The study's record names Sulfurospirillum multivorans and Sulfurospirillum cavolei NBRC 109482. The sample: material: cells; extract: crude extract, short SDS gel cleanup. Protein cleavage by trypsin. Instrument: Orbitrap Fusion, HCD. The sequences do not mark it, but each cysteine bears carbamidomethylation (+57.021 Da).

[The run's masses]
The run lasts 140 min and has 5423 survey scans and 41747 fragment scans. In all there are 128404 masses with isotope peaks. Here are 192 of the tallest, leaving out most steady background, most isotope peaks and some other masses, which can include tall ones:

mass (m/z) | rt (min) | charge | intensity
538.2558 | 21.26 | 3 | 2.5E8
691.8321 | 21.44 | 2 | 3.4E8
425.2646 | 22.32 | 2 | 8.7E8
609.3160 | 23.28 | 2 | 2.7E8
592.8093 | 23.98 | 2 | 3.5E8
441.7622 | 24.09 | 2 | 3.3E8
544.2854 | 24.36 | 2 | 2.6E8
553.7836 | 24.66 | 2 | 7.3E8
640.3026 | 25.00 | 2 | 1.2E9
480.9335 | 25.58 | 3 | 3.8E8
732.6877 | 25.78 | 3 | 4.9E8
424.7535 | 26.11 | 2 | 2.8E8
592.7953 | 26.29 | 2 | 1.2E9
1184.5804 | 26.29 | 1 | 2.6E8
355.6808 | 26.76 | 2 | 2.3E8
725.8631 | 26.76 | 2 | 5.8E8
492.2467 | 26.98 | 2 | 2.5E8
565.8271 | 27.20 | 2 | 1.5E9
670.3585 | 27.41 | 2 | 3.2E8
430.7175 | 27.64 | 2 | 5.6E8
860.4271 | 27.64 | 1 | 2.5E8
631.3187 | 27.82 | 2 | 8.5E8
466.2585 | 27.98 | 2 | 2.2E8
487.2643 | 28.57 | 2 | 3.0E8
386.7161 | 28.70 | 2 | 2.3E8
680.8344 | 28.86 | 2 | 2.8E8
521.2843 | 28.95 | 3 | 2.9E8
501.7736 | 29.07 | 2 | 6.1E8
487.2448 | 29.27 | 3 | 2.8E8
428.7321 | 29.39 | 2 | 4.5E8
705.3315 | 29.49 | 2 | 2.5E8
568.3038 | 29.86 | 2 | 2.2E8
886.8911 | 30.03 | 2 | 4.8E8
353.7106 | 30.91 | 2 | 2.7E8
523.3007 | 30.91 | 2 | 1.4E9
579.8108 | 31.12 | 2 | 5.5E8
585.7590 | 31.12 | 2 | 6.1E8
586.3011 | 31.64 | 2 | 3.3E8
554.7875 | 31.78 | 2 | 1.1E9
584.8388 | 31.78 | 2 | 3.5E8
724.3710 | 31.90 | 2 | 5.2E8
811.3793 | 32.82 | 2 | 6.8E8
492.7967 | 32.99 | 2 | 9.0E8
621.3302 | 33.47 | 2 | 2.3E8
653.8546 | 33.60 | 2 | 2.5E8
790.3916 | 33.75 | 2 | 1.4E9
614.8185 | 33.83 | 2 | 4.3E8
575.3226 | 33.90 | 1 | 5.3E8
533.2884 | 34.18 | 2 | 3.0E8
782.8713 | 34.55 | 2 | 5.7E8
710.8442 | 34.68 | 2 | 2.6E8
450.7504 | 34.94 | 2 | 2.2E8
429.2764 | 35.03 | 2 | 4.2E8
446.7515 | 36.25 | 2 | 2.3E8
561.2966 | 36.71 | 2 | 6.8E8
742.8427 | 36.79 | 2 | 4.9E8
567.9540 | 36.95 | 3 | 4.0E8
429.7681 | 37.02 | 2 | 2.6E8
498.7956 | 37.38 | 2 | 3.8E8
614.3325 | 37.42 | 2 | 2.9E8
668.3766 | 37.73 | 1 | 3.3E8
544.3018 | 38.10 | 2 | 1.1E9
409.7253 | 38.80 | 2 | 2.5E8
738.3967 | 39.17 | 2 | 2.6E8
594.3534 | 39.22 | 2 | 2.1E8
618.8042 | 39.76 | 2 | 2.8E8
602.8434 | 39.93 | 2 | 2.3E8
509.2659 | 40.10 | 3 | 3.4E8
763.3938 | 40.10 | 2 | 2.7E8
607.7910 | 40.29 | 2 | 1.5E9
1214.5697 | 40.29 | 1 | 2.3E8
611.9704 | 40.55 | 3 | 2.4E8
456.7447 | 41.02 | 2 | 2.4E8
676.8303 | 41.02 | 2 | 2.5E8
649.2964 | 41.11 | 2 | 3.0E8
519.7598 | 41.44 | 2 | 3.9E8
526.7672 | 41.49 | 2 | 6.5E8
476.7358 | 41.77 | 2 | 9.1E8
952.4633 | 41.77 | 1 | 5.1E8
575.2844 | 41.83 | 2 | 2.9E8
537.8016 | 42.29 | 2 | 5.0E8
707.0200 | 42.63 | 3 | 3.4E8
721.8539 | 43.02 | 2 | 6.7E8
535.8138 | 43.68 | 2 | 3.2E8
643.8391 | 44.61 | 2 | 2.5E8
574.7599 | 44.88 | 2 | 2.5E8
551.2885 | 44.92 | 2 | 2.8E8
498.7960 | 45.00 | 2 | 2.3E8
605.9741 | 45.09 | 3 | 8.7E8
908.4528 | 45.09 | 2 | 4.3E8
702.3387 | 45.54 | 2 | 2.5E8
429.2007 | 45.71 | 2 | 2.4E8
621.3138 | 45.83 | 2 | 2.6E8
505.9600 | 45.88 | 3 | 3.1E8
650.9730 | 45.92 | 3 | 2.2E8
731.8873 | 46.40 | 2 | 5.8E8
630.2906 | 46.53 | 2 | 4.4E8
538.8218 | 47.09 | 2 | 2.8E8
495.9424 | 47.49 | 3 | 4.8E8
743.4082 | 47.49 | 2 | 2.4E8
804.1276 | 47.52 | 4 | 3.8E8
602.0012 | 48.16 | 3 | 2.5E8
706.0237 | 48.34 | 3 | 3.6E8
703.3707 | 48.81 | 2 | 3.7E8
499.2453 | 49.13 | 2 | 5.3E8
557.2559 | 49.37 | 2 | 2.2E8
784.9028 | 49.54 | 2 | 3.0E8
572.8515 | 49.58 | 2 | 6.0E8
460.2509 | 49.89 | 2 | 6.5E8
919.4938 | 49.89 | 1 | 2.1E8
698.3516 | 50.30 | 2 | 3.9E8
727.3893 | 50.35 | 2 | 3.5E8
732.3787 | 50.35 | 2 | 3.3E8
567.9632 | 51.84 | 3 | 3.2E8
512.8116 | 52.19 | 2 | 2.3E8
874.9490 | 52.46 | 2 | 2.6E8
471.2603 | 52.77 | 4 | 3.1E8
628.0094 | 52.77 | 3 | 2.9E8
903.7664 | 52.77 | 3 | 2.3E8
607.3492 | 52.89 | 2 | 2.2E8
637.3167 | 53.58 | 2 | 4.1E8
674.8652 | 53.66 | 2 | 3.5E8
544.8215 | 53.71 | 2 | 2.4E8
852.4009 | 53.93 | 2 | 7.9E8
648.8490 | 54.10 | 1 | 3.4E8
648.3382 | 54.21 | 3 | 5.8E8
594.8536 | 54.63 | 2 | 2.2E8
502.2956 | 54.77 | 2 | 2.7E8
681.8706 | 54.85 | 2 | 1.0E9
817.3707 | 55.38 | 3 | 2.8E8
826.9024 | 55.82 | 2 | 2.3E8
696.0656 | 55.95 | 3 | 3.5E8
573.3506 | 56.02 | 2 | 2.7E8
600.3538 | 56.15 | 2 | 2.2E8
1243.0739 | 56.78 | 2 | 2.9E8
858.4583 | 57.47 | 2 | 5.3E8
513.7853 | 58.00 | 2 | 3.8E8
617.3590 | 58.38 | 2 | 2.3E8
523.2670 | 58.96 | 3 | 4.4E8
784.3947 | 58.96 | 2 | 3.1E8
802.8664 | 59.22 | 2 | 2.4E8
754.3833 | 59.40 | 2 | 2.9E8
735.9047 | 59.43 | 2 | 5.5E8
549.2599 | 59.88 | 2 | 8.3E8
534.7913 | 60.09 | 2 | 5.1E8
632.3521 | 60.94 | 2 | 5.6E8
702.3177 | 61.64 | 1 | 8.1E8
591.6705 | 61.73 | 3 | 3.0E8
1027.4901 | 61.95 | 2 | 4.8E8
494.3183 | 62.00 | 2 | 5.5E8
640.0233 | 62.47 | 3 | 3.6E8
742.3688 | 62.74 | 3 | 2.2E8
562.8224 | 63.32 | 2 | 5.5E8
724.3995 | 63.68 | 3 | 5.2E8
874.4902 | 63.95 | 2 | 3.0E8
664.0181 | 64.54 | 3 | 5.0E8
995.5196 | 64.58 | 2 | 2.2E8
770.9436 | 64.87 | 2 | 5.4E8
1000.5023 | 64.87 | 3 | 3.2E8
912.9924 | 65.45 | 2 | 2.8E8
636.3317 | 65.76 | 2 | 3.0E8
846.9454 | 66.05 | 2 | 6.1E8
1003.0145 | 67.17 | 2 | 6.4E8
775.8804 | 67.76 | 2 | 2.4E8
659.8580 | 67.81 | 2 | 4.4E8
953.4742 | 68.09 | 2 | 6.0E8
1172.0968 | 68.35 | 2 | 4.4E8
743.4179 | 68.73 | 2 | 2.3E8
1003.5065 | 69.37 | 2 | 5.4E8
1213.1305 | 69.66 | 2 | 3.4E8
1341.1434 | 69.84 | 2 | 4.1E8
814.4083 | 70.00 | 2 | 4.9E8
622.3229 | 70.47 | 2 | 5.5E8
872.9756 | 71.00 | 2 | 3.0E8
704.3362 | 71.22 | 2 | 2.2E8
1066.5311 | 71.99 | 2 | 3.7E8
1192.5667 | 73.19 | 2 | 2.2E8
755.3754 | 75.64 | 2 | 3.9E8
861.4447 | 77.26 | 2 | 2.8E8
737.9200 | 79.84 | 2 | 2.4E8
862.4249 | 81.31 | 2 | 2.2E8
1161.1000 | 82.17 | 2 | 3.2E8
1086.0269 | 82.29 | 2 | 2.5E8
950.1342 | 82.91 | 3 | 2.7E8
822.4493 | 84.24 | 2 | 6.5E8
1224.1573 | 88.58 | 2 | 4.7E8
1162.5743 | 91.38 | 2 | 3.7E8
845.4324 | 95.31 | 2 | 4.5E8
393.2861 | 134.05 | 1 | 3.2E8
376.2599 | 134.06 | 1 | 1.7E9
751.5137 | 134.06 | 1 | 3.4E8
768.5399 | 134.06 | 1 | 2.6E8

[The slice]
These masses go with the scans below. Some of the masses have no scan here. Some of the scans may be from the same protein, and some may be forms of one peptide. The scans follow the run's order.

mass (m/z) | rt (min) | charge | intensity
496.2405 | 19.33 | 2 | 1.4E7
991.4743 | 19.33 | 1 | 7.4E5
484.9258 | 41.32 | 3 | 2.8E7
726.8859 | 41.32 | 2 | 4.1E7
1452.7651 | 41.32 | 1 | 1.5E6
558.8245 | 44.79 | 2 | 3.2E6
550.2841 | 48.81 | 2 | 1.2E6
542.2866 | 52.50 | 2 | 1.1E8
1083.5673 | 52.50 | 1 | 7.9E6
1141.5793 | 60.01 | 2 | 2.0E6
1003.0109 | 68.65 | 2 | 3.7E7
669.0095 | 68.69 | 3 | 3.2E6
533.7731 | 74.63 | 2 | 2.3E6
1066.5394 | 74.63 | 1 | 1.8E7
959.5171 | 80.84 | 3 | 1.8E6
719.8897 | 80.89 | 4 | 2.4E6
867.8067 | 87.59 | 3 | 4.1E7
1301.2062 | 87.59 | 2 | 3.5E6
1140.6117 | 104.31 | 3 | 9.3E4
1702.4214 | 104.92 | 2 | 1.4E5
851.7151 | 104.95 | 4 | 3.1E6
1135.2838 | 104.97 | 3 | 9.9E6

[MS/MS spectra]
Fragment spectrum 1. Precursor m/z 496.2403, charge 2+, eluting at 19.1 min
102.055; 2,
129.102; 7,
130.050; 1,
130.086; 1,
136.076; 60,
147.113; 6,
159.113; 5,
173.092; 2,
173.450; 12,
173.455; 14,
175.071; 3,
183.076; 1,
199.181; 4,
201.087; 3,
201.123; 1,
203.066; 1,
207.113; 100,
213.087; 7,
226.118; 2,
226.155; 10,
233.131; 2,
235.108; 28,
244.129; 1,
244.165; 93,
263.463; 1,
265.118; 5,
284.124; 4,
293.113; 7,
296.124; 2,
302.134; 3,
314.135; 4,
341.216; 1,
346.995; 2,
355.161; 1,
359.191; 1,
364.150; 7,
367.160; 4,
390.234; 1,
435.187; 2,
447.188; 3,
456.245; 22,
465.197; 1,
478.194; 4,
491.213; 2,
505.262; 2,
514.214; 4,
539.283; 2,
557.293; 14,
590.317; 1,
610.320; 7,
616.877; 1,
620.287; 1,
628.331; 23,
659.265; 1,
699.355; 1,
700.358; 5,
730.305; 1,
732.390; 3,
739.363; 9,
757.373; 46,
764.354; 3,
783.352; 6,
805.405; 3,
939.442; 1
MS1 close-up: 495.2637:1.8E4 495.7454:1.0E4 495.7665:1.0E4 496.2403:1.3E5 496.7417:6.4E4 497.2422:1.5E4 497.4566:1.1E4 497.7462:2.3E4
Labelled peaks: 102.055: E immonium, 129.102: y1-H2O+, 130.086: y1-NH3+, 136.076: Y immonium, 147.113: y1+, 173.092: int. AT, 183.076: int. EA-H2O, 201.087: int. EA, 207.113: a2+, 213.087: int. PD, 226.155: y2-H2O+, 235.108: b2+, 244.165: y2+, 265.118: int. YE-CO, 284.124: int. EAT-H2O, 293.113: int. YE, 296.124: int. TPD-H2O, 302.134: int. EAT, 314.135: int. TPD, 359.191: y3+, 364.150: b3+, 435.187: b4+, 456.245: y4+, 465.197: int. YEAT, 539.283: y5-H2O+, 557.293: y5+, 610.320: y6-H2O+, 628.331: y6+, 730.305: b7-H2O+, 739.363: y7-H2O+, 757.373: y7+
Suggested sequence: AYEATPDPK (prob. 99%)
From: Hydrogenase-4 component I, small subunit (hyfI, A0AA86AN04)

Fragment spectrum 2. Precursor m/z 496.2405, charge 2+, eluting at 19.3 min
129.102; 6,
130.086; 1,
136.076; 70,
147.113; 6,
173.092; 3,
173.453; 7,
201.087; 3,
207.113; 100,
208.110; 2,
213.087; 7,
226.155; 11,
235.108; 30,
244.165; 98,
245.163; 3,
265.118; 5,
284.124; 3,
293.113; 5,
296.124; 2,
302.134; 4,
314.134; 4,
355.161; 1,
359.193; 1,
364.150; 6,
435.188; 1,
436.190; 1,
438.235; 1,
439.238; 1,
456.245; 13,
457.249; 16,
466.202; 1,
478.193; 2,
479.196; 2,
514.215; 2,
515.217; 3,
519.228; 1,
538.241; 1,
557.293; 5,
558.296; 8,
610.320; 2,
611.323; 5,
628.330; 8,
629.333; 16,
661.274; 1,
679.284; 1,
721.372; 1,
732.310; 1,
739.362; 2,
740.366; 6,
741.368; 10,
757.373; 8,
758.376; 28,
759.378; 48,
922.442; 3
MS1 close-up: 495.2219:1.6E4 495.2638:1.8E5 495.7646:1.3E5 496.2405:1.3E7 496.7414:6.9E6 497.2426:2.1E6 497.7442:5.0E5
The same precursor as scan 1 and at about the same time. Recurring here: that scan's b4+, y1+, y2+, y3+, y4+, y5+, y6+ and y7+.
Labelled peaks: 129.102: y1-H2O+, 130.086: y1-NH3+, 136.076: Y immonium, 147.113: y1+, 173.092: int. AT, 201.087: int. EA, 207.113: a2+, 213.087: int. PD, 226.155: y2-H2O+, 235.108: b2+, 244.165: y2+, 265.118: int. YE-CO, 284.124: int. EAT-H2O, 293.113: int. YE, 296.124: int. TPD-H2O, 302.134: int. EAT, 314.134: int. TPD, 359.193: y3+, 364.150: b3+, 435.188: b4+, 438.235: y4-H2O+, 456.245: y4+, 557.293: y5+, 610.320: y6-H2O+, 628.330: y6+, 739.362: y7-H2O+, 757.373: y7+
Suggested sequence: AYEATPDPK (prob. 99%)
From: Hydrogenase-4 component I, small subunit (hyfI, A0AA86AN04)

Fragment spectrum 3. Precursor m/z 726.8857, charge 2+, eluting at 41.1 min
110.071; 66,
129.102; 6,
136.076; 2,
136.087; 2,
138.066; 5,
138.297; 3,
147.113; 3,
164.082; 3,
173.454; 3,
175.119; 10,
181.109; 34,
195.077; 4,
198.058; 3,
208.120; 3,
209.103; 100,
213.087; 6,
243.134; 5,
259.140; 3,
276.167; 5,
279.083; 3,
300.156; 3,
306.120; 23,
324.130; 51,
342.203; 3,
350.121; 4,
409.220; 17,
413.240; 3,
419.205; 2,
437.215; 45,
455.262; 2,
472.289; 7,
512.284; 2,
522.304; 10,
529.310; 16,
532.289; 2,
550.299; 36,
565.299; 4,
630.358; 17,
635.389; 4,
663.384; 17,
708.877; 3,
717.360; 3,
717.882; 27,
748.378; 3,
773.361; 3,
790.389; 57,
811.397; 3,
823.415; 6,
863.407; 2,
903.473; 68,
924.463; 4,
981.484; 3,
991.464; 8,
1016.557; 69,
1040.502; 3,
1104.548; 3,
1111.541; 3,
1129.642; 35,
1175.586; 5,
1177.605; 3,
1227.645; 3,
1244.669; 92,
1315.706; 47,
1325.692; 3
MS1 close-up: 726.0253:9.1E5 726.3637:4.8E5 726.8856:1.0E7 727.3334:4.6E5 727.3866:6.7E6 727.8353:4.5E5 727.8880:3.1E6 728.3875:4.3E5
Labelled peaks: 110.071: H immonium, 175.119: y1+, 181.109: a2+, 209.103: b2+, 259.140: y2-NH3+, 276.167: y2+, 300.156: int. ADI, 306.120: b3-H2O+, 324.130: b3+, 342.203: int. DIL, 409.220: a4+, 413.240: int. ADIL, 419.205: b4-H2O+, 437.215: b4+, 455.262: y4-NH3+, 472.289: y4+, 512.284: y5-NH3+, 522.304: a5+, 529.310: y5+, 532.289: b5-H2O+, 550.299: b5+, 630.358: y6+, 635.389: a6+, 663.384: b6+, 717.882: precursor-H2O++, 773.361: y7-NH3+, 790.389: y7+, 823.415: b7+, 903.473: y8+, 924.463: b8+, 981.484: b9+, 1016.557: y9+, 1129.642: y10+, 1177.605: b11+, 1227.645: y11-NH3+, 1244.669: y11+, 1315.706: y12+
Suggested sequence: HADILLCTGPVTR (prob. 99%)
From: Hydrogenase-4 component I, small subunit (hyfI, A0AA86AN04)

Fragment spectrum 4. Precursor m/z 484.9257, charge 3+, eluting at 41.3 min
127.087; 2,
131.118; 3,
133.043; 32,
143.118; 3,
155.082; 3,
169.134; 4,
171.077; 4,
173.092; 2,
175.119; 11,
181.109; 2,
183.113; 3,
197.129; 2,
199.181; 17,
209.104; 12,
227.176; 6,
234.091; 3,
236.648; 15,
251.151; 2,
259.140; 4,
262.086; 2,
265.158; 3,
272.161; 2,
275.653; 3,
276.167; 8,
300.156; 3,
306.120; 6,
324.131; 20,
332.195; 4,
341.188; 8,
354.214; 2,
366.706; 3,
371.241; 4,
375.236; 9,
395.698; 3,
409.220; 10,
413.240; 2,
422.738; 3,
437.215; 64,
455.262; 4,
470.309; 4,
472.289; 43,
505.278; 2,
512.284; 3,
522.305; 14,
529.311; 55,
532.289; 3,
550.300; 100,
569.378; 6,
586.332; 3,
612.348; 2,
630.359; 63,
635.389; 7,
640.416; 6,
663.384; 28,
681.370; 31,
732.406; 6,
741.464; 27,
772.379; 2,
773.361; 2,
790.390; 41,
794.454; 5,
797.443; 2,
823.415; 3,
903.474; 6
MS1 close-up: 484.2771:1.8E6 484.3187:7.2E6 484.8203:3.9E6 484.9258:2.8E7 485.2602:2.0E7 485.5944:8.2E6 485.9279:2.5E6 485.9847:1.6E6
Same neutral mass as scan 3, in a different charge state and at about the same time. The peaks in common include that scan's b7+, y1+, y2+, y4+, y5+, y6+, y7+ and y8+.
Labelled peaks: 127.087: int. GP-CO, 133.043: C(cam) immonium, 155.082: int. GP, 169.134: int. PV-CO, 175.119: y1+, 181.109: a2+, 197.129: int. PV, 199.181: int. IL-CO, 209.104: b2+, 227.176: int. IL, 234.091: int. CT-CO, 236.648: y4++, 259.140: y2-NH3+, 262.086: int. CT, 265.158: y5++, 275.653: b5++, 276.167: y2+, 300.156: int. ADI, 306.120: b3-H2O+, 324.131: b3+, 332.195: b6++, 375.236: y3+, 395.698: y7++, 409.220: a4+, 413.240: int. ADIL, 437.215: b4+, 455.262: y4-NH3+, 472.289: y4+, 512.284: y5-NH3+, 522.305: a5+, 529.311: y5+, 532.289: b5-H2O+, 550.300: b5+, 612.348: y6-H2O+, 630.359: y6+, 635.389: a6+, 663.384: b6+, 772.379: y7-H2O+, 773.361: y7-NH3+, 790.390: y7+, 823.415: b7+, 903.474: y8+
Suggested sequence: HADILLCTGPVTR (prob. 99%)
From: Hydrogenase-4 component I, small subunit (hyfI, A0AA86AN04)

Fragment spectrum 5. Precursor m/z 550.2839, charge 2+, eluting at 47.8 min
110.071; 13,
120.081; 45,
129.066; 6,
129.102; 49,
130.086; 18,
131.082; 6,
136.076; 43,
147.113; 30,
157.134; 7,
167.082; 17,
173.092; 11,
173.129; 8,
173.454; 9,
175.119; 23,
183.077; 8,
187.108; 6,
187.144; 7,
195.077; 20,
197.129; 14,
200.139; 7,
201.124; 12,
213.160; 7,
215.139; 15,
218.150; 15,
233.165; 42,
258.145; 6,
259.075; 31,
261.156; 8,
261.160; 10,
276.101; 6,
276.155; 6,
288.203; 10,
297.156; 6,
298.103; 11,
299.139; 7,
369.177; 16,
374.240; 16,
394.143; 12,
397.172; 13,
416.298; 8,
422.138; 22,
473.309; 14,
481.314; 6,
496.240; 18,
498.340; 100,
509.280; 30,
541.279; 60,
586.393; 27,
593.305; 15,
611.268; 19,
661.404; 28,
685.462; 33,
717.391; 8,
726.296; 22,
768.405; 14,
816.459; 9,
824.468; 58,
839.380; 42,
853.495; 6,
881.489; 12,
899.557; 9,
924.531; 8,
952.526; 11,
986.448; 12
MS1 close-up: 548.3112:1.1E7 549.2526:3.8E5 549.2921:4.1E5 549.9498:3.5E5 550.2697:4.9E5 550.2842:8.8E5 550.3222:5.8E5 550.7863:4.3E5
Labelled peaks: 136.076: Y immonium, 175.119: y1+, 259.075: b2-NH3+, 276.101: b2+, 288.203: y2+, 422.138: b3-NH3+, 481.314: y4-NH3+, 498.340: y4+, 541.279: precursor-H2O++, 661.404: y5+, 824.468: y6+
Suggested sequence: QM(+15.99)YYPLLR (prob. 99%)
From: Hydrogenase-4 component I, small subunit (hyfI, A0AA86AN04)

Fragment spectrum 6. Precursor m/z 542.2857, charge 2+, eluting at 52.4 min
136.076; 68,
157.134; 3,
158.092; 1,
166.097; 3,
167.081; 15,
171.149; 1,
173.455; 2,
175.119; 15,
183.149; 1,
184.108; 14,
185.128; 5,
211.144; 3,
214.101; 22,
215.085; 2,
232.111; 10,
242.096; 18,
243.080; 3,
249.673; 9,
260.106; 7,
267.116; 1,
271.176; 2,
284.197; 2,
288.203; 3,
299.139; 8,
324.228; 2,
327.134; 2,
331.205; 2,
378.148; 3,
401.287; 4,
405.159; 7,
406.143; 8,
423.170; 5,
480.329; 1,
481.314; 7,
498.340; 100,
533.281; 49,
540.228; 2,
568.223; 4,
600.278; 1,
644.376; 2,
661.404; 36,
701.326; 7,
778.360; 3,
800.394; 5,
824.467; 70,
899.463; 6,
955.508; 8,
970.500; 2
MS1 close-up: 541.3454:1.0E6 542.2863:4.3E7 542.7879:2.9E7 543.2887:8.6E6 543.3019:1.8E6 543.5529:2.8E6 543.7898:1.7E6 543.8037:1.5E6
Compared with scan 5, the neutral mass is about 16.00 Da lighter. Shared peaks include that scan's y1+, y2+, y4+, y5+ and y6+. Shifted by that mass: scan 5's b2+ to 260.106.
Labelled peaks: 136.076: Y immonium, 158.092: y1-NH3+, 175.119: y1+, 183.149: int. PL-CO, 211.144: int. PL, 232.111: a2+, 242.096: b2-H2O+, 243.080: b2-NH3+, 249.673: y4++, 260.106: b2+, 271.176: y2-NH3+, 288.203: y2+, 299.139: int. YY-CO, 324.228: int. PLL, 327.134: int. YY, 331.205: y5++, 401.287: y3+, 405.159: b3-H2O+, 406.143: b3-NH3+, 423.170: b3+, 480.329: y4-H2O+, 481.314: y4-NH3+, 498.340: y4+, 533.281: precursor-H2O++, 568.223: b4-H2O+, 644.376: y5-NH3+, 661.404: y5+, 778.360: b6-H2O+, 824.467: y6+, 955.508: y7+
Suggested sequence: QMYYPLLR (prob. 99%)
From: Hydrogenase-4 component I, small subunit (hyfI, A0AA86AN04)
Probably co-isolated: IAVVTYFDR (2+), giving 185.128: b2+, 284.197: b3+, 600.278: y4+, 701.326: y5+, 800.394: y6+, 899.463: y7+, 970.500: y8+

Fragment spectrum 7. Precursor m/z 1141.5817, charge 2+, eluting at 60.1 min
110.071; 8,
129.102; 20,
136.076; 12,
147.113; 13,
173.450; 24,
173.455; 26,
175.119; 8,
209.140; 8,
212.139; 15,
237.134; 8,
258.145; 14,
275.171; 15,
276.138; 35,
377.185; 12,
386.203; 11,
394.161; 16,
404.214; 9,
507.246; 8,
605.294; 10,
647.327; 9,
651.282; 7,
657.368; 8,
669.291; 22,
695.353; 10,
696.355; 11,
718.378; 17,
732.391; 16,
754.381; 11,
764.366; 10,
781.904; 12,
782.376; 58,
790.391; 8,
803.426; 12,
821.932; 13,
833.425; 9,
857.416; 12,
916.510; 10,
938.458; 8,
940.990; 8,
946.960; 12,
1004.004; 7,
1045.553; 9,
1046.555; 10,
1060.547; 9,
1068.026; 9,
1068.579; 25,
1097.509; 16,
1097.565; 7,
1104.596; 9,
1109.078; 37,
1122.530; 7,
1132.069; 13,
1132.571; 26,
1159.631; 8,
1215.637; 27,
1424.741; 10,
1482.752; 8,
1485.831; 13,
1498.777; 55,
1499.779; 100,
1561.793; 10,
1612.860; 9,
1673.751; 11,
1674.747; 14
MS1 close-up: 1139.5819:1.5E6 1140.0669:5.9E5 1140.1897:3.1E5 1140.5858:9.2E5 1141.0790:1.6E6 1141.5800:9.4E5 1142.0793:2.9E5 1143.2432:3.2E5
Labelled peaks: 129.102: y1-H2O+, 136.076: Y immonium, 147.113: y1+, 212.139: b2-CH4SO+, 258.145: y2-NH3+, 275.171: y2+, 276.138: b2+, 377.185: b3+, 386.203: y3-H2O+, 394.161: int. TYE, 404.214: y3+, 507.246: int. TYEI, 605.294: b5-CH4SO+, 651.282: b5-H2O+, 669.291: b5+, 696.355: int. PNEIEL, 718.378: b6-CH4SO+, 732.391: y6+, 754.381: a6+, 764.366: b6-H2O+, 782.376: b6+, 803.426: y7+, 916.510: y8+, 1045.553: y9+, 1046.555: y9+ 13C, 1132.069: precursor-NH3++, 1132.571: precursor-NH3++ 13C, 1498.777: y13+, 1499.779: y13+ 13C
Suggested sequence: M(+15.99)KTYEIPNEIELANTLEQK selected as M+2 (prob. 99%)
From: Hydrogenase-4 component I, small subunit (hyfI, A0AA86AN04)

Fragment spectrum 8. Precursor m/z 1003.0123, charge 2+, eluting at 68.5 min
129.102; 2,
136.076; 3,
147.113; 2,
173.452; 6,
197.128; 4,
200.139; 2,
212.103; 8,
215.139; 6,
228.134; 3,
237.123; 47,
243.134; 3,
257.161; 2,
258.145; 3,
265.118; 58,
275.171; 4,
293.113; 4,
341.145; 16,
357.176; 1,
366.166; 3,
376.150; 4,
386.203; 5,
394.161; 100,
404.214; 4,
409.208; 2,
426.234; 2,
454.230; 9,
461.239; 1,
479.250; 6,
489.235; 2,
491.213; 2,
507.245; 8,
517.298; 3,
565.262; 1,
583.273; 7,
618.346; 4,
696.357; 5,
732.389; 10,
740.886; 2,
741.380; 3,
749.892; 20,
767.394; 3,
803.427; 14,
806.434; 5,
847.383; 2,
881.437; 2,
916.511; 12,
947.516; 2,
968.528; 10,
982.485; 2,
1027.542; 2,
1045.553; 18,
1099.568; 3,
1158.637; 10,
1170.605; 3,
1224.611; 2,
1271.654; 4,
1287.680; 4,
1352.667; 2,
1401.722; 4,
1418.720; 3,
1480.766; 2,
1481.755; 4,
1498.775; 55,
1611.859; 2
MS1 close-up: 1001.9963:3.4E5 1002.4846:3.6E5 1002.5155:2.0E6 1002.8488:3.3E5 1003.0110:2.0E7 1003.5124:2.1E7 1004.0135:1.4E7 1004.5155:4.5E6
Labelled peaks: 129.102: y1-H2O+, 136.076: Y immonium, 147.113: y1+, 197.128: int. TL-H2O, 212.103: int. PN, 215.139: int. TL, 237.123: a2+, 243.134: int. EI, 257.161: y2-H2O+, 258.145: y2-NH3+, 265.118: b2+, 275.171: y2+, 293.113: int. YE, 341.145: int. PNE, 357.176: int. NEI, 366.166: a3+, 376.150: b3-H2O+, 386.203: y3-H2O+, 394.161: b3+, 404.214: y3+, 454.230: int. EIPN, 479.250: a4+, 489.235: b4-H2O+, 507.245: b4+, 517.298: y4+, 583.273: int. PNEIE, 618.346: y5+, 696.357: int. PNEIEL, 732.389: y6+, 740.886: y13-H2O++, 741.380: y13-NH3++, 749.892: y13++, 803.427: y7+, 806.434: y14++, 847.383: b7+, 916.511: y8+, 1027.542: y9-H2O+, 1045.553: y9+, 1158.637: y10+, 1287.680: y11+, 1401.722: y12+, 1480.766: y13-H2O+, 1481.755: y13-NH3+, 1498.775: y13+, 1611.859: y14+
Suggested sequence: TYEIPNEIELANTLEQK (prob. 99%)
From: Hydrogenase-4 component I, small subunit (hyfI, A0AA86AN04)

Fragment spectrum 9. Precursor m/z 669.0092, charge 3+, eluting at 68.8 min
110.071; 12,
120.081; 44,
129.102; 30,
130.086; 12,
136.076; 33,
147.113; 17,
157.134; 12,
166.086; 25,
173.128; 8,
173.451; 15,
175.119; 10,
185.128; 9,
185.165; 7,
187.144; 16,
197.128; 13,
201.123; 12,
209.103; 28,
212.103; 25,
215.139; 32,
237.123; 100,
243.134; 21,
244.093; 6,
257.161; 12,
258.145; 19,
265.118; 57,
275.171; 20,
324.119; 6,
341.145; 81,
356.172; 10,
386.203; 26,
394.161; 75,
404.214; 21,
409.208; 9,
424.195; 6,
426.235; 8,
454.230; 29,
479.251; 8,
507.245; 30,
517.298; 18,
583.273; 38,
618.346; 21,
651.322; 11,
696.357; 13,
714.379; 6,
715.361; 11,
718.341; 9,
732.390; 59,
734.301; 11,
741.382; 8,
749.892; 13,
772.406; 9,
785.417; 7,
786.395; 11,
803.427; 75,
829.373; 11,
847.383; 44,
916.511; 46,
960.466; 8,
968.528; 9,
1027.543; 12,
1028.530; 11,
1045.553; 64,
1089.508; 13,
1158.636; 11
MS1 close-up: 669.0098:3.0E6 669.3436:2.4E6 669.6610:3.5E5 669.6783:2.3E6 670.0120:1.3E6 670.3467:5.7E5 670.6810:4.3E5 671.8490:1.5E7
The same neutral mass as scan 8, in a different charge state and at about the same time. Shared peaks include that scan's y4+, y5+, y6+, y7+, y8+, y9+, y10+ and y13++.
Labelled peaks: 129.102: y1-H2O+, 130.086: y1-NH3+, 136.076: Y immonium, 147.113: y1+, 157.134: int. LA-CO, 185.128: int. LA, 187.144: int. TL-CO, 197.128: int. TL-H2O, 212.103: int. PN, 215.139: int. TL, 237.123: a2+, 243.134: int. EI, 244.093: int. NE, 257.161: y2-H2O+, 258.145: y2-NH3+, 265.118: b2+, 275.171: y2+, 341.145: int. PNE, 386.203: y3-H2O+, 394.161: b3+, 404.214: y3+, 454.230: int. EIPN, 479.251: a4+, 507.245: b4+, 517.298: y4+, 583.273: int. PNEIE, 618.346: y5+, 696.357: int. PNEIEL, 714.379: y6-H2O+, 715.361: y6-NH3+, 718.341: b6+, 732.390: y6+, 741.382: y13-NH3++, 749.892: y13++, 785.417: y7-H2O+, 786.395: y7-NH3+, 803.427: y7+, 829.373: b7-H2O+, 847.383: b7+, 916.511: y8+, 960.466: b8+, 1027.543: y9-H2O+, 1028.530: y9-NH3+, 1045.553: y9+, 1089.508: b9+, 1158.636: y10+
Suggested sequence: TYEIPNEIELANTLEQK (prob. 99%)
From: Hydrogenase-4 component I, small subunit (hyfI, A0AA86AN04)

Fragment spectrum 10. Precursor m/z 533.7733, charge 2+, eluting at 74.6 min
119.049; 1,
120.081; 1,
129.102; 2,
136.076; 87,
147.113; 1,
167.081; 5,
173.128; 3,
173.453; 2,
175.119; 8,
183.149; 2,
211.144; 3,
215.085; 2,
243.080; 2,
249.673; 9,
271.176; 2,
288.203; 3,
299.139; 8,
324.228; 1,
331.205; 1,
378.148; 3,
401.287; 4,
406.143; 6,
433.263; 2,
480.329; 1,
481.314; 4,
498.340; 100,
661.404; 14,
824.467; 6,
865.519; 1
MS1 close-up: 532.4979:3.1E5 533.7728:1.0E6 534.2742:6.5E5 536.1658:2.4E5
Compared with scan 6, the neutral mass is about 17.02 Da lighter. Recurring here: scan 6's y1+, y2+, y3+, y4+, y4++, y5+, y5++ and y6+. Shifted by that mass: scan 6's b2+ to 243.080, b3+ to 406.143.
Labelled peaks: 136.076: Y immonium, 175.119: y1+, 183.149: int. PL-CO, 211.144: int. PL, 215.085: a2+, 243.080: b2+, 249.673: y4++, 271.176: y2-NH3+, 288.203: y2+, 324.228: int. PLL, 331.205: y5++, 378.148: a3+, 401.287: y3+, 406.143: b3+, 480.329: y4-H2O+, 481.314: y4-NH3+, 498.340: y4+, 661.404: y5+, 824.467: y6+
Suggested sequence: (-17.03)-QMYYPLLR (prob. 99%)
From: Hydrogenase-4 component I, small subunit (hyfI, A0AA86AN04)

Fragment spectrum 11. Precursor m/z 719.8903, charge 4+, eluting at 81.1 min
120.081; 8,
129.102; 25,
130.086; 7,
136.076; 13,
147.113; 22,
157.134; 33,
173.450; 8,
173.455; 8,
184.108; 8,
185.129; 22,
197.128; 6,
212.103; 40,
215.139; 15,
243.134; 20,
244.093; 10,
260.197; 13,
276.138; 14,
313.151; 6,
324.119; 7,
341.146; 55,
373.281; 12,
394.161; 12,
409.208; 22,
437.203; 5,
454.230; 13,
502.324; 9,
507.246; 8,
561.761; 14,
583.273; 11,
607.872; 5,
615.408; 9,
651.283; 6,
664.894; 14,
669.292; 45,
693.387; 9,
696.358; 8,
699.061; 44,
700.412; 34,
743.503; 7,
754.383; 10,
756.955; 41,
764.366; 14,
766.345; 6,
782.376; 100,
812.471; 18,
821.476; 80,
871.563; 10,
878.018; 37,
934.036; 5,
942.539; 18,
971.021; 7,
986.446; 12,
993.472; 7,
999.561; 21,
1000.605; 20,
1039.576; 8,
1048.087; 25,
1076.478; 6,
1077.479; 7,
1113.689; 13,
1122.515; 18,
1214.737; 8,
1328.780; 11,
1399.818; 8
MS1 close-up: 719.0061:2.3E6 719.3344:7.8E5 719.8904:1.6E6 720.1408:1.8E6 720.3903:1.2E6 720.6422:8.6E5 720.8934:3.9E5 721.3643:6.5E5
Labelled peaks: 129.102: y1-H2O+, 130.086: y1-NH3+, 136.076: Y immonium, 147.113: y1+, 157.134: int. LA-CO, 184.108: int. PN-CO, 185.129: int. LA, 197.128: int. TL-H2O, 212.103: int. PN, 215.139: int. TL, 243.134: int. EI, 244.093: int. NE, 260.197: y2+, 276.138: b2+, 341.146: int. PNE, 373.281: y3+, 394.161: int. TYE, 454.230: int. EIPN, 502.324: y4+, 507.246: int. TYEI, 561.761: b9++, 583.273: int. PNEIE, 607.872: y10++, 615.408: y5+, 651.283: b5-H2O+, 664.894: y11++, 669.292: b5+, 696.358: int. PNEIEL, 699.061: y18+++, 700.412: y12++, 743.503: y6+, 754.383: a6+, 756.955: y13++, 764.366: b6-H2O+, 782.376: b6+, 812.471: y14-H2O++, 821.476: y14++, 871.563: y7+, 878.018: y15++, 942.539: y16++, 993.472: b8+, 999.561: y17++, 1000.605: y8+, 1039.576: y18-NH3++, 1048.087: y18++, 1113.689: y9+, 1122.515: b9+, 1214.737: y10+, 1328.780: y11+, 1399.818: y12+
Suggested sequence: M(+15.99)KTYEIPNEIELANTLEQKLELLK (prob. 99%)
From: Hydrogenase-4 component I, small subunit (hyfI, A0AA86AN04)

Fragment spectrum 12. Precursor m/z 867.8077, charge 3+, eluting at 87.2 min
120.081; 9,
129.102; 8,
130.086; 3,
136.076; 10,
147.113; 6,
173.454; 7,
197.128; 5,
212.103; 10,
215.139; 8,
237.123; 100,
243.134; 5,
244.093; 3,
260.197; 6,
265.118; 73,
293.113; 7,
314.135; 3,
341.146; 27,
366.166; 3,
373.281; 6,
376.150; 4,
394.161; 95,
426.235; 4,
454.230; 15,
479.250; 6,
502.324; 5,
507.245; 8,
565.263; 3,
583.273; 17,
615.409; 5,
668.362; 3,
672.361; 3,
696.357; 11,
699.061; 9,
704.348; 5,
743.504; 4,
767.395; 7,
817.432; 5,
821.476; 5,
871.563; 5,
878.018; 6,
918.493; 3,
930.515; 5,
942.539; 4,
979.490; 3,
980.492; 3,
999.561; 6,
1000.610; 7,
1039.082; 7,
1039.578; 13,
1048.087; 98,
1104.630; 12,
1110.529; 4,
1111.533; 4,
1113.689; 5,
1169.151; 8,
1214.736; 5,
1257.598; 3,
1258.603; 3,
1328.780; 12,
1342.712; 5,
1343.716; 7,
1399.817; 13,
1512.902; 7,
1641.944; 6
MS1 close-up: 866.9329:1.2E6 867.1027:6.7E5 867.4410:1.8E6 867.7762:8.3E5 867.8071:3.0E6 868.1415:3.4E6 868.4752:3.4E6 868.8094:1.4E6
Relative to scan 8, the neutral mass is about 596.39 Da heavier. The peaks in common include that scan's b2+, b3+, b4+ and y1+. Shifted by that mass: that scan's y2+ to 871.563 (y7+ here), y3+ to 1000.610 (y8+ here), y4+ to 1113.689 (y9+ here), y5+ to 1214.736 (y10+ here), y6+ to 1328.780 (y11+ here).
Labelled peaks: 129.102: y1-H2O+, 130.086: y1-NH3+, 136.076: Y immonium, 147.113: y1+, 197.128: int. TL-H2O, 212.103: int. PN, 215.139: int. TL, 237.123: a2+, 243.134: int. EI, 244.093: int. NE, 260.197: y2+, 265.118: b2+, 293.113: int. YE, 341.146: int. PNE, 366.166: a3+, 373.281: y3+, 376.150: b3-H2O+, 394.161: b3+, 454.230: int. EIPN, 479.250: a4+, 502.324: y4+, 507.245: b4+, 583.273: int. PNEIE, 615.409: y5+, 696.357: int. PNEIEL, 743.504: y6+, 821.476: y14++, 871.563: y7+, 878.018: y15++, 942.539: y16++, 999.561: y17++, 1000.610: y8+, 1039.082: y18-H2O++, 1039.578: y18-NH3++, 1048.087: y18++, 1104.630: y19++, 1113.689: y9+, 1169.151: y20++, 1214.736: y10+, 1328.780: y11+, 1399.817: y12+, 1512.902: y13+, 1641.944: y14+
Suggested sequence: TYEIPNEIELANTLEQKLELLK (prob. 99%)
From: Hydrogenase-4 component I, small subunit (hyfI, A0AA86AN04)

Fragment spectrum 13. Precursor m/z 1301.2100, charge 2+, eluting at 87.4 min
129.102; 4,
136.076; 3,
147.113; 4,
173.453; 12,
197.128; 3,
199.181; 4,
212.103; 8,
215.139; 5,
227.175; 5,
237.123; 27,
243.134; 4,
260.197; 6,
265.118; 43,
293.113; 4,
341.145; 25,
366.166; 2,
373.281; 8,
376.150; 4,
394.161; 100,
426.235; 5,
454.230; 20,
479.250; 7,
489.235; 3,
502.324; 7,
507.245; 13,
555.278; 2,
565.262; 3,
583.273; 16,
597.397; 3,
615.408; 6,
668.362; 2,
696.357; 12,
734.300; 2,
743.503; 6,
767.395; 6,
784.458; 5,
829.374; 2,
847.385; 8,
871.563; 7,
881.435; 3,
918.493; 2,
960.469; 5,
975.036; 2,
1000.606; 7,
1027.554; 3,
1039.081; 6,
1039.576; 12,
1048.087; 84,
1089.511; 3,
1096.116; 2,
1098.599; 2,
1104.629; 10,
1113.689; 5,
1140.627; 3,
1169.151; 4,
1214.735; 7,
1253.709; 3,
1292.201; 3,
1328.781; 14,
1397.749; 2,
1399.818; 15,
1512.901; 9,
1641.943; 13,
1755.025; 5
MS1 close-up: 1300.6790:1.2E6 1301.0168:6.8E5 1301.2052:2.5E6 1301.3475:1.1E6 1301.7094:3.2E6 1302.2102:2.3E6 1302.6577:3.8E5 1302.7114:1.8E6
The same neutral mass as scan 12, at another charge and at about the same time. Recurring here: that scan's y10+, y11+, y12+, y13+, y14+, y18++, y19++ and y20++.
Labelled peaks: 129.102: y1-H2O+, 136.076: Y immonium, 147.113: y1+, 197.128: int. TL-H2O, 199.181: int. LL-CO, 212.103: int. PN, 215.139: int. TL, 227.175: int. LL, 237.123: a2+, 243.134: int. EI, 260.197: y2+, 265.118: b2+, 293.113: int. YE, 341.145: int. PNE, 366.166: a3+, 373.281: y3+, 376.150: b3-H2O+, 394.161: b3+, 454.230: int. EIPN, 479.250: a4+, 489.235: b4-H2O+, 502.324: y4+, 507.245: b4+, 583.273: int. PNEIE, 597.397: y5-H2O+, 615.408: y5+, 696.357: int. PNEIEL, 743.503: y6+, 829.374: b7-H2O+, 847.385: b7+, 871.563: y7+, 960.469: b8+, 1000.606: y8+, 1039.081: y18-H2O++, 1039.576: y18-NH3++, 1048.087: y18++, 1089.511: b9+, 1096.116: y19-NH3++, 1104.629: y19++, 1113.689: y9+, 1169.151: y20++, 1214.735: y10+, 1292.201: precursor-H2O++, 1328.781: y11+, 1399.818: y12+, 1512.901: y13+, 1641.943: y14+, 1755.025: y15+
Suggested sequence: TYEIPNEIELANTLEQKLELLK (prob. 99%)
From: Hydrogenase-4 component I, small subunit (hyfI, A0AA86AN04)

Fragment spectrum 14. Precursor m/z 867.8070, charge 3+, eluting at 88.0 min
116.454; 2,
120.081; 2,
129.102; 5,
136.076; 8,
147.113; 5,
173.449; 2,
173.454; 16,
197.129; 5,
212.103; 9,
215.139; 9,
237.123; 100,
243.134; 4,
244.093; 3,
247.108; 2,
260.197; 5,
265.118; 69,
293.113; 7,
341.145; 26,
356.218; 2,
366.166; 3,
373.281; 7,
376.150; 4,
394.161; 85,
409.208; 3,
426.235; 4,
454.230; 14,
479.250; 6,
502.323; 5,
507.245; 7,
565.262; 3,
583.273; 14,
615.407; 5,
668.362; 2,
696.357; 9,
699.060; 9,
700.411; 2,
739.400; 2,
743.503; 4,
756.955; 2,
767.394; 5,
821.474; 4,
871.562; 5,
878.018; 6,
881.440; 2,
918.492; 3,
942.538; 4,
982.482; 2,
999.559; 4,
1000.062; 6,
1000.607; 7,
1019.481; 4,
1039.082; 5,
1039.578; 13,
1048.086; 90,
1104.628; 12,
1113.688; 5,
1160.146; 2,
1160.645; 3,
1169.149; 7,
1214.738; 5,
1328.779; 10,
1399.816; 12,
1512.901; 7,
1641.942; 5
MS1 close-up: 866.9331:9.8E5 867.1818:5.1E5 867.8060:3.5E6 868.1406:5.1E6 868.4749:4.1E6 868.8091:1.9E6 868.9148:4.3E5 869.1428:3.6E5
The same precursor as scan 12. The peaks in common include that scan's y14+, y14++, y15++, y16++, y17++, y18++, y19++ and y20++.
Labelled peaks: 129.102: y1-H2O+, 136.076: Y immonium, 147.113: y1+, 197.129: int. TL-H2O, 212.103: int. PN, 215.139: int. TL, 237.123: a2+, 243.134: int. EI, 244.093: int. NE, 247.108: b2-H2O+, 260.197: y2+, 265.118: b2+, 293.113: int. YE, 341.145: int. PNE, 356.218: int. IEL, 366.166: a3+, 373.281: y3+, 376.150: b3-H2O+, 394.161: b3+, 454.230: int. EIPN, 479.250: a4+, 502.323: y4+, 507.245: b4+, 583.273: int. PNEIE, 615.407: y5+, 696.357: int. PNEIEL, 700.411: y12++, 743.503: y6+, 756.955: y13++, 821.474: y14++, 871.562: y7+, 878.018: y15++, 942.538: y16++, 999.559: y17++, 1000.062: y17++ 13C, 1000.607: y8+, 1039.082: y18-H2O++, 1039.578: y18-NH3++, 1048.086: y18++, 1104.628: y19++, 1113.688: y9+, 1160.146: y20-H2O++, 1160.645: y20-NH3++, 1169.149: y20++, 1214.738: y10+, 1328.779: y11+, 1399.816: y12+, 1512.901: y13+, 1641.942: y14+
Suggested sequence: TYEIPNEIELANTLEQKLELLK (prob. 99%)
From: Hydrogenase-4 component I, small subunit (hyfI, A0AA86AN04)

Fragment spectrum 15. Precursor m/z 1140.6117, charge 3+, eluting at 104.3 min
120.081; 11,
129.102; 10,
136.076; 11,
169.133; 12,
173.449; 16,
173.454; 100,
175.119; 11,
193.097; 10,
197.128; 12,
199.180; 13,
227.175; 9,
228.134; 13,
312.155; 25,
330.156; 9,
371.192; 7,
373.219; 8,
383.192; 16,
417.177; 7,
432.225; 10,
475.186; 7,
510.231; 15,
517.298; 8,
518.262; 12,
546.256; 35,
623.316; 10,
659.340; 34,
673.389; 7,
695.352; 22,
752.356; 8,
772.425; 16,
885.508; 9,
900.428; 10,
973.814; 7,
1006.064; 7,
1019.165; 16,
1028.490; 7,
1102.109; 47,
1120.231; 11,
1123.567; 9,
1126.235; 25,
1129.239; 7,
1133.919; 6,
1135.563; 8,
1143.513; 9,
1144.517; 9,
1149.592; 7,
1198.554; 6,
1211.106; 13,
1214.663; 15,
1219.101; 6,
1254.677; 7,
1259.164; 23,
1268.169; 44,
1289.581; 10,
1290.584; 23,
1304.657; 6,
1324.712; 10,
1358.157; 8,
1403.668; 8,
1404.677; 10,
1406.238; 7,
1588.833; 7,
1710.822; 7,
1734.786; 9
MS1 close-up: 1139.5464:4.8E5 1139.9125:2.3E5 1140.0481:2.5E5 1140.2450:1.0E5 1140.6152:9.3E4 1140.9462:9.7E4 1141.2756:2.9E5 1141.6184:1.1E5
Labelled peaks: 129.102: y1-H2O+, 136.076: Y immonium, 199.180: a2+, 227.175: b2+, 517.298: y4+, 673.389: y6+, 772.425: b7+, 885.508: b8+, 1006.064: y19++, 1259.164: y24-H2O++, 1268.169: y24++, 1324.712: y25++, 1406.238: y26++, 1588.833: y30-NH3++
Suggested sequence: IIPVDAYIP(+15.99)GCPPHPASIIYGLTTALGVLEQK (prob. 30%)
From: Hydrogenase-4 component I, small subunit (hyfI, A0AA86AN04), if the peptide is right

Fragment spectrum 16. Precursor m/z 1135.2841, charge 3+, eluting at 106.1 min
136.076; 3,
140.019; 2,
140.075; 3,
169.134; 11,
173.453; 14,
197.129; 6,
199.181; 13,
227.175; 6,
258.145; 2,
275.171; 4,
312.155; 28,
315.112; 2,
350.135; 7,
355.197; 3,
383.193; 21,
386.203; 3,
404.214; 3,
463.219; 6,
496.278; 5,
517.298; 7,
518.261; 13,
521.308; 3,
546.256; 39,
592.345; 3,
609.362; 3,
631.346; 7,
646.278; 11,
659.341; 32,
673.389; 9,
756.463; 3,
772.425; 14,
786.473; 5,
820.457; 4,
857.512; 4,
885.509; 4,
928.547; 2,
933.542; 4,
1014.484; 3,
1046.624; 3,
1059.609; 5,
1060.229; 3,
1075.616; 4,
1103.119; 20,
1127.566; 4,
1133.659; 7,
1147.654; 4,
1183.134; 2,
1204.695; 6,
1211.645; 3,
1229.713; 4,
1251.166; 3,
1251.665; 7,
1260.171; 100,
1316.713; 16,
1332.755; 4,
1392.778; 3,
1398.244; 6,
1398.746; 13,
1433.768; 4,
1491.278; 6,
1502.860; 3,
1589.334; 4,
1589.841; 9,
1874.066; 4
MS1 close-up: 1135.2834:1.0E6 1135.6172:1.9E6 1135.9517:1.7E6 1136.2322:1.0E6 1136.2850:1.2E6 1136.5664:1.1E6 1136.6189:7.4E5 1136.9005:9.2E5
Labelled peaks: 136.076: Y immonium, 169.134: int. PV-CO, 197.129: int. PV, 199.181: a2+, 227.175: b2+, 258.145: y2-NH3+, 275.171: y2+, 312.155: int. PVD, 315.112: int. PGC, 350.135: int. DAY, 383.193: int. PVDA, 386.203: y3-H2O+, 404.214: y3+, 463.219: int. DAYI, 517.298: y4+, 546.256: int. PVDAY, 609.362: b6+, 646.278: int. PGCPPH, 659.341: int. PVDAYI, 673.389: y6+, 772.425: b7+, 786.473: y7+, 857.512: y8+, 885.509: b8+, 1059.609: y10+, 1103.119: y21++, 1183.134: y22++, 1211.645: y23++, 1229.713: y12+, 1251.166: y24-H2O++, 1251.665: y24-NH3++, 1260.171: y24++, 1316.713: y25++, 1392.778: y13+, 1398.244: y26++, 1398.746: y26++ 13C, 1433.768: y27++, 1491.278: y28++, 1589.334: y30++, 1589.841: y30++ 13C, 1874.066: y18+
Suggested sequence: IIPVDAYIPGCPPHPASIIYGLTTALGVLEQK (prob. 99%)
From: Hydrogenase-4 component I, small subunit (hyfI, A0AA86AN04)

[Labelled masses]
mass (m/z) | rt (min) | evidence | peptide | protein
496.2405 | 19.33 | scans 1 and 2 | AYEATPDPK | hyfI
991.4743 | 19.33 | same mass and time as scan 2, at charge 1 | AYEATPDPK | hyfI
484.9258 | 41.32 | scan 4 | HADILLCTGPVTR | hyfI
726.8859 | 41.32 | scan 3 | HADILLCTGPVTR | hyfI
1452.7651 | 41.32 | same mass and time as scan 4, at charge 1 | HADILLCTGPVTR | hyfI
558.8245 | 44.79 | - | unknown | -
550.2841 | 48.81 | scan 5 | QM(+15.99)YYPLLR | hyfI
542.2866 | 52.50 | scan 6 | QMYYPLLR | hyfI
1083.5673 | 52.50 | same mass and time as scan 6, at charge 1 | QMYYPLLR | hyfI
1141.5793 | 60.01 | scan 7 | M(+15.99)KTYEIPNEIELANTLEQK selected as M+2 | hyfI
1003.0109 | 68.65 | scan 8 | TYEIPNEIELANTLEQK | hyfI
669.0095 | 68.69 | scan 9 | TYEIPNEIELANTLEQK | hyfI
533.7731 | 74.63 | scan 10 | (-17.03)-QMYYPLLR | hyfI
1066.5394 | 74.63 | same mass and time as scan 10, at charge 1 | (-17.03)-QMYYPLLR | hyfI
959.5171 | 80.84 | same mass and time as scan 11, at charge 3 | M(+15.99)KTYEIPNEIELANTLEQKLELLK | hyfI
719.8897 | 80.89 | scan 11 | M(+15.99)KTYEIPNEIELANTLEQKLELLK | hyfI
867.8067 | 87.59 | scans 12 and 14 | TYEIPNEIELANTLEQKLELLK | hyfI
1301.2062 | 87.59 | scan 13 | TYEIPNEIELANTLEQKLELLK | hyfI
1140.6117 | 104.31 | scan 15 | IIPVDAYIP(+15.99)GCPPHPASIIYGLTTALGVLEQK (only a guess) | hyfI, if the peptide is right
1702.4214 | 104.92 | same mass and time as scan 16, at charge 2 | IIPVDAYIPGCPPHPASIIYGLTTALGVLEQK | hyfI
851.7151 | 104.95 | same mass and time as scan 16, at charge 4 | IIPVDAYIPGCPPHPASIIYGLTTALGVLEQK | hyfI
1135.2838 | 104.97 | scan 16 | IIPVDAYIPGCPPHPASIIYGLTTALGVLEQK | hyfI

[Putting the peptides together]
- Scans 1, 2, 3, 4, 5, 6, 7, 8, 9, 10, 11, 12, 13, 14 and 16: 8 peptides of Hydrogenase-4 component I, small subunit (hyfI, A0AA86AN04). These scans cover residues 1-24, 70-99 and 127-158 of its 274 residues. Scan 15 may belong here too.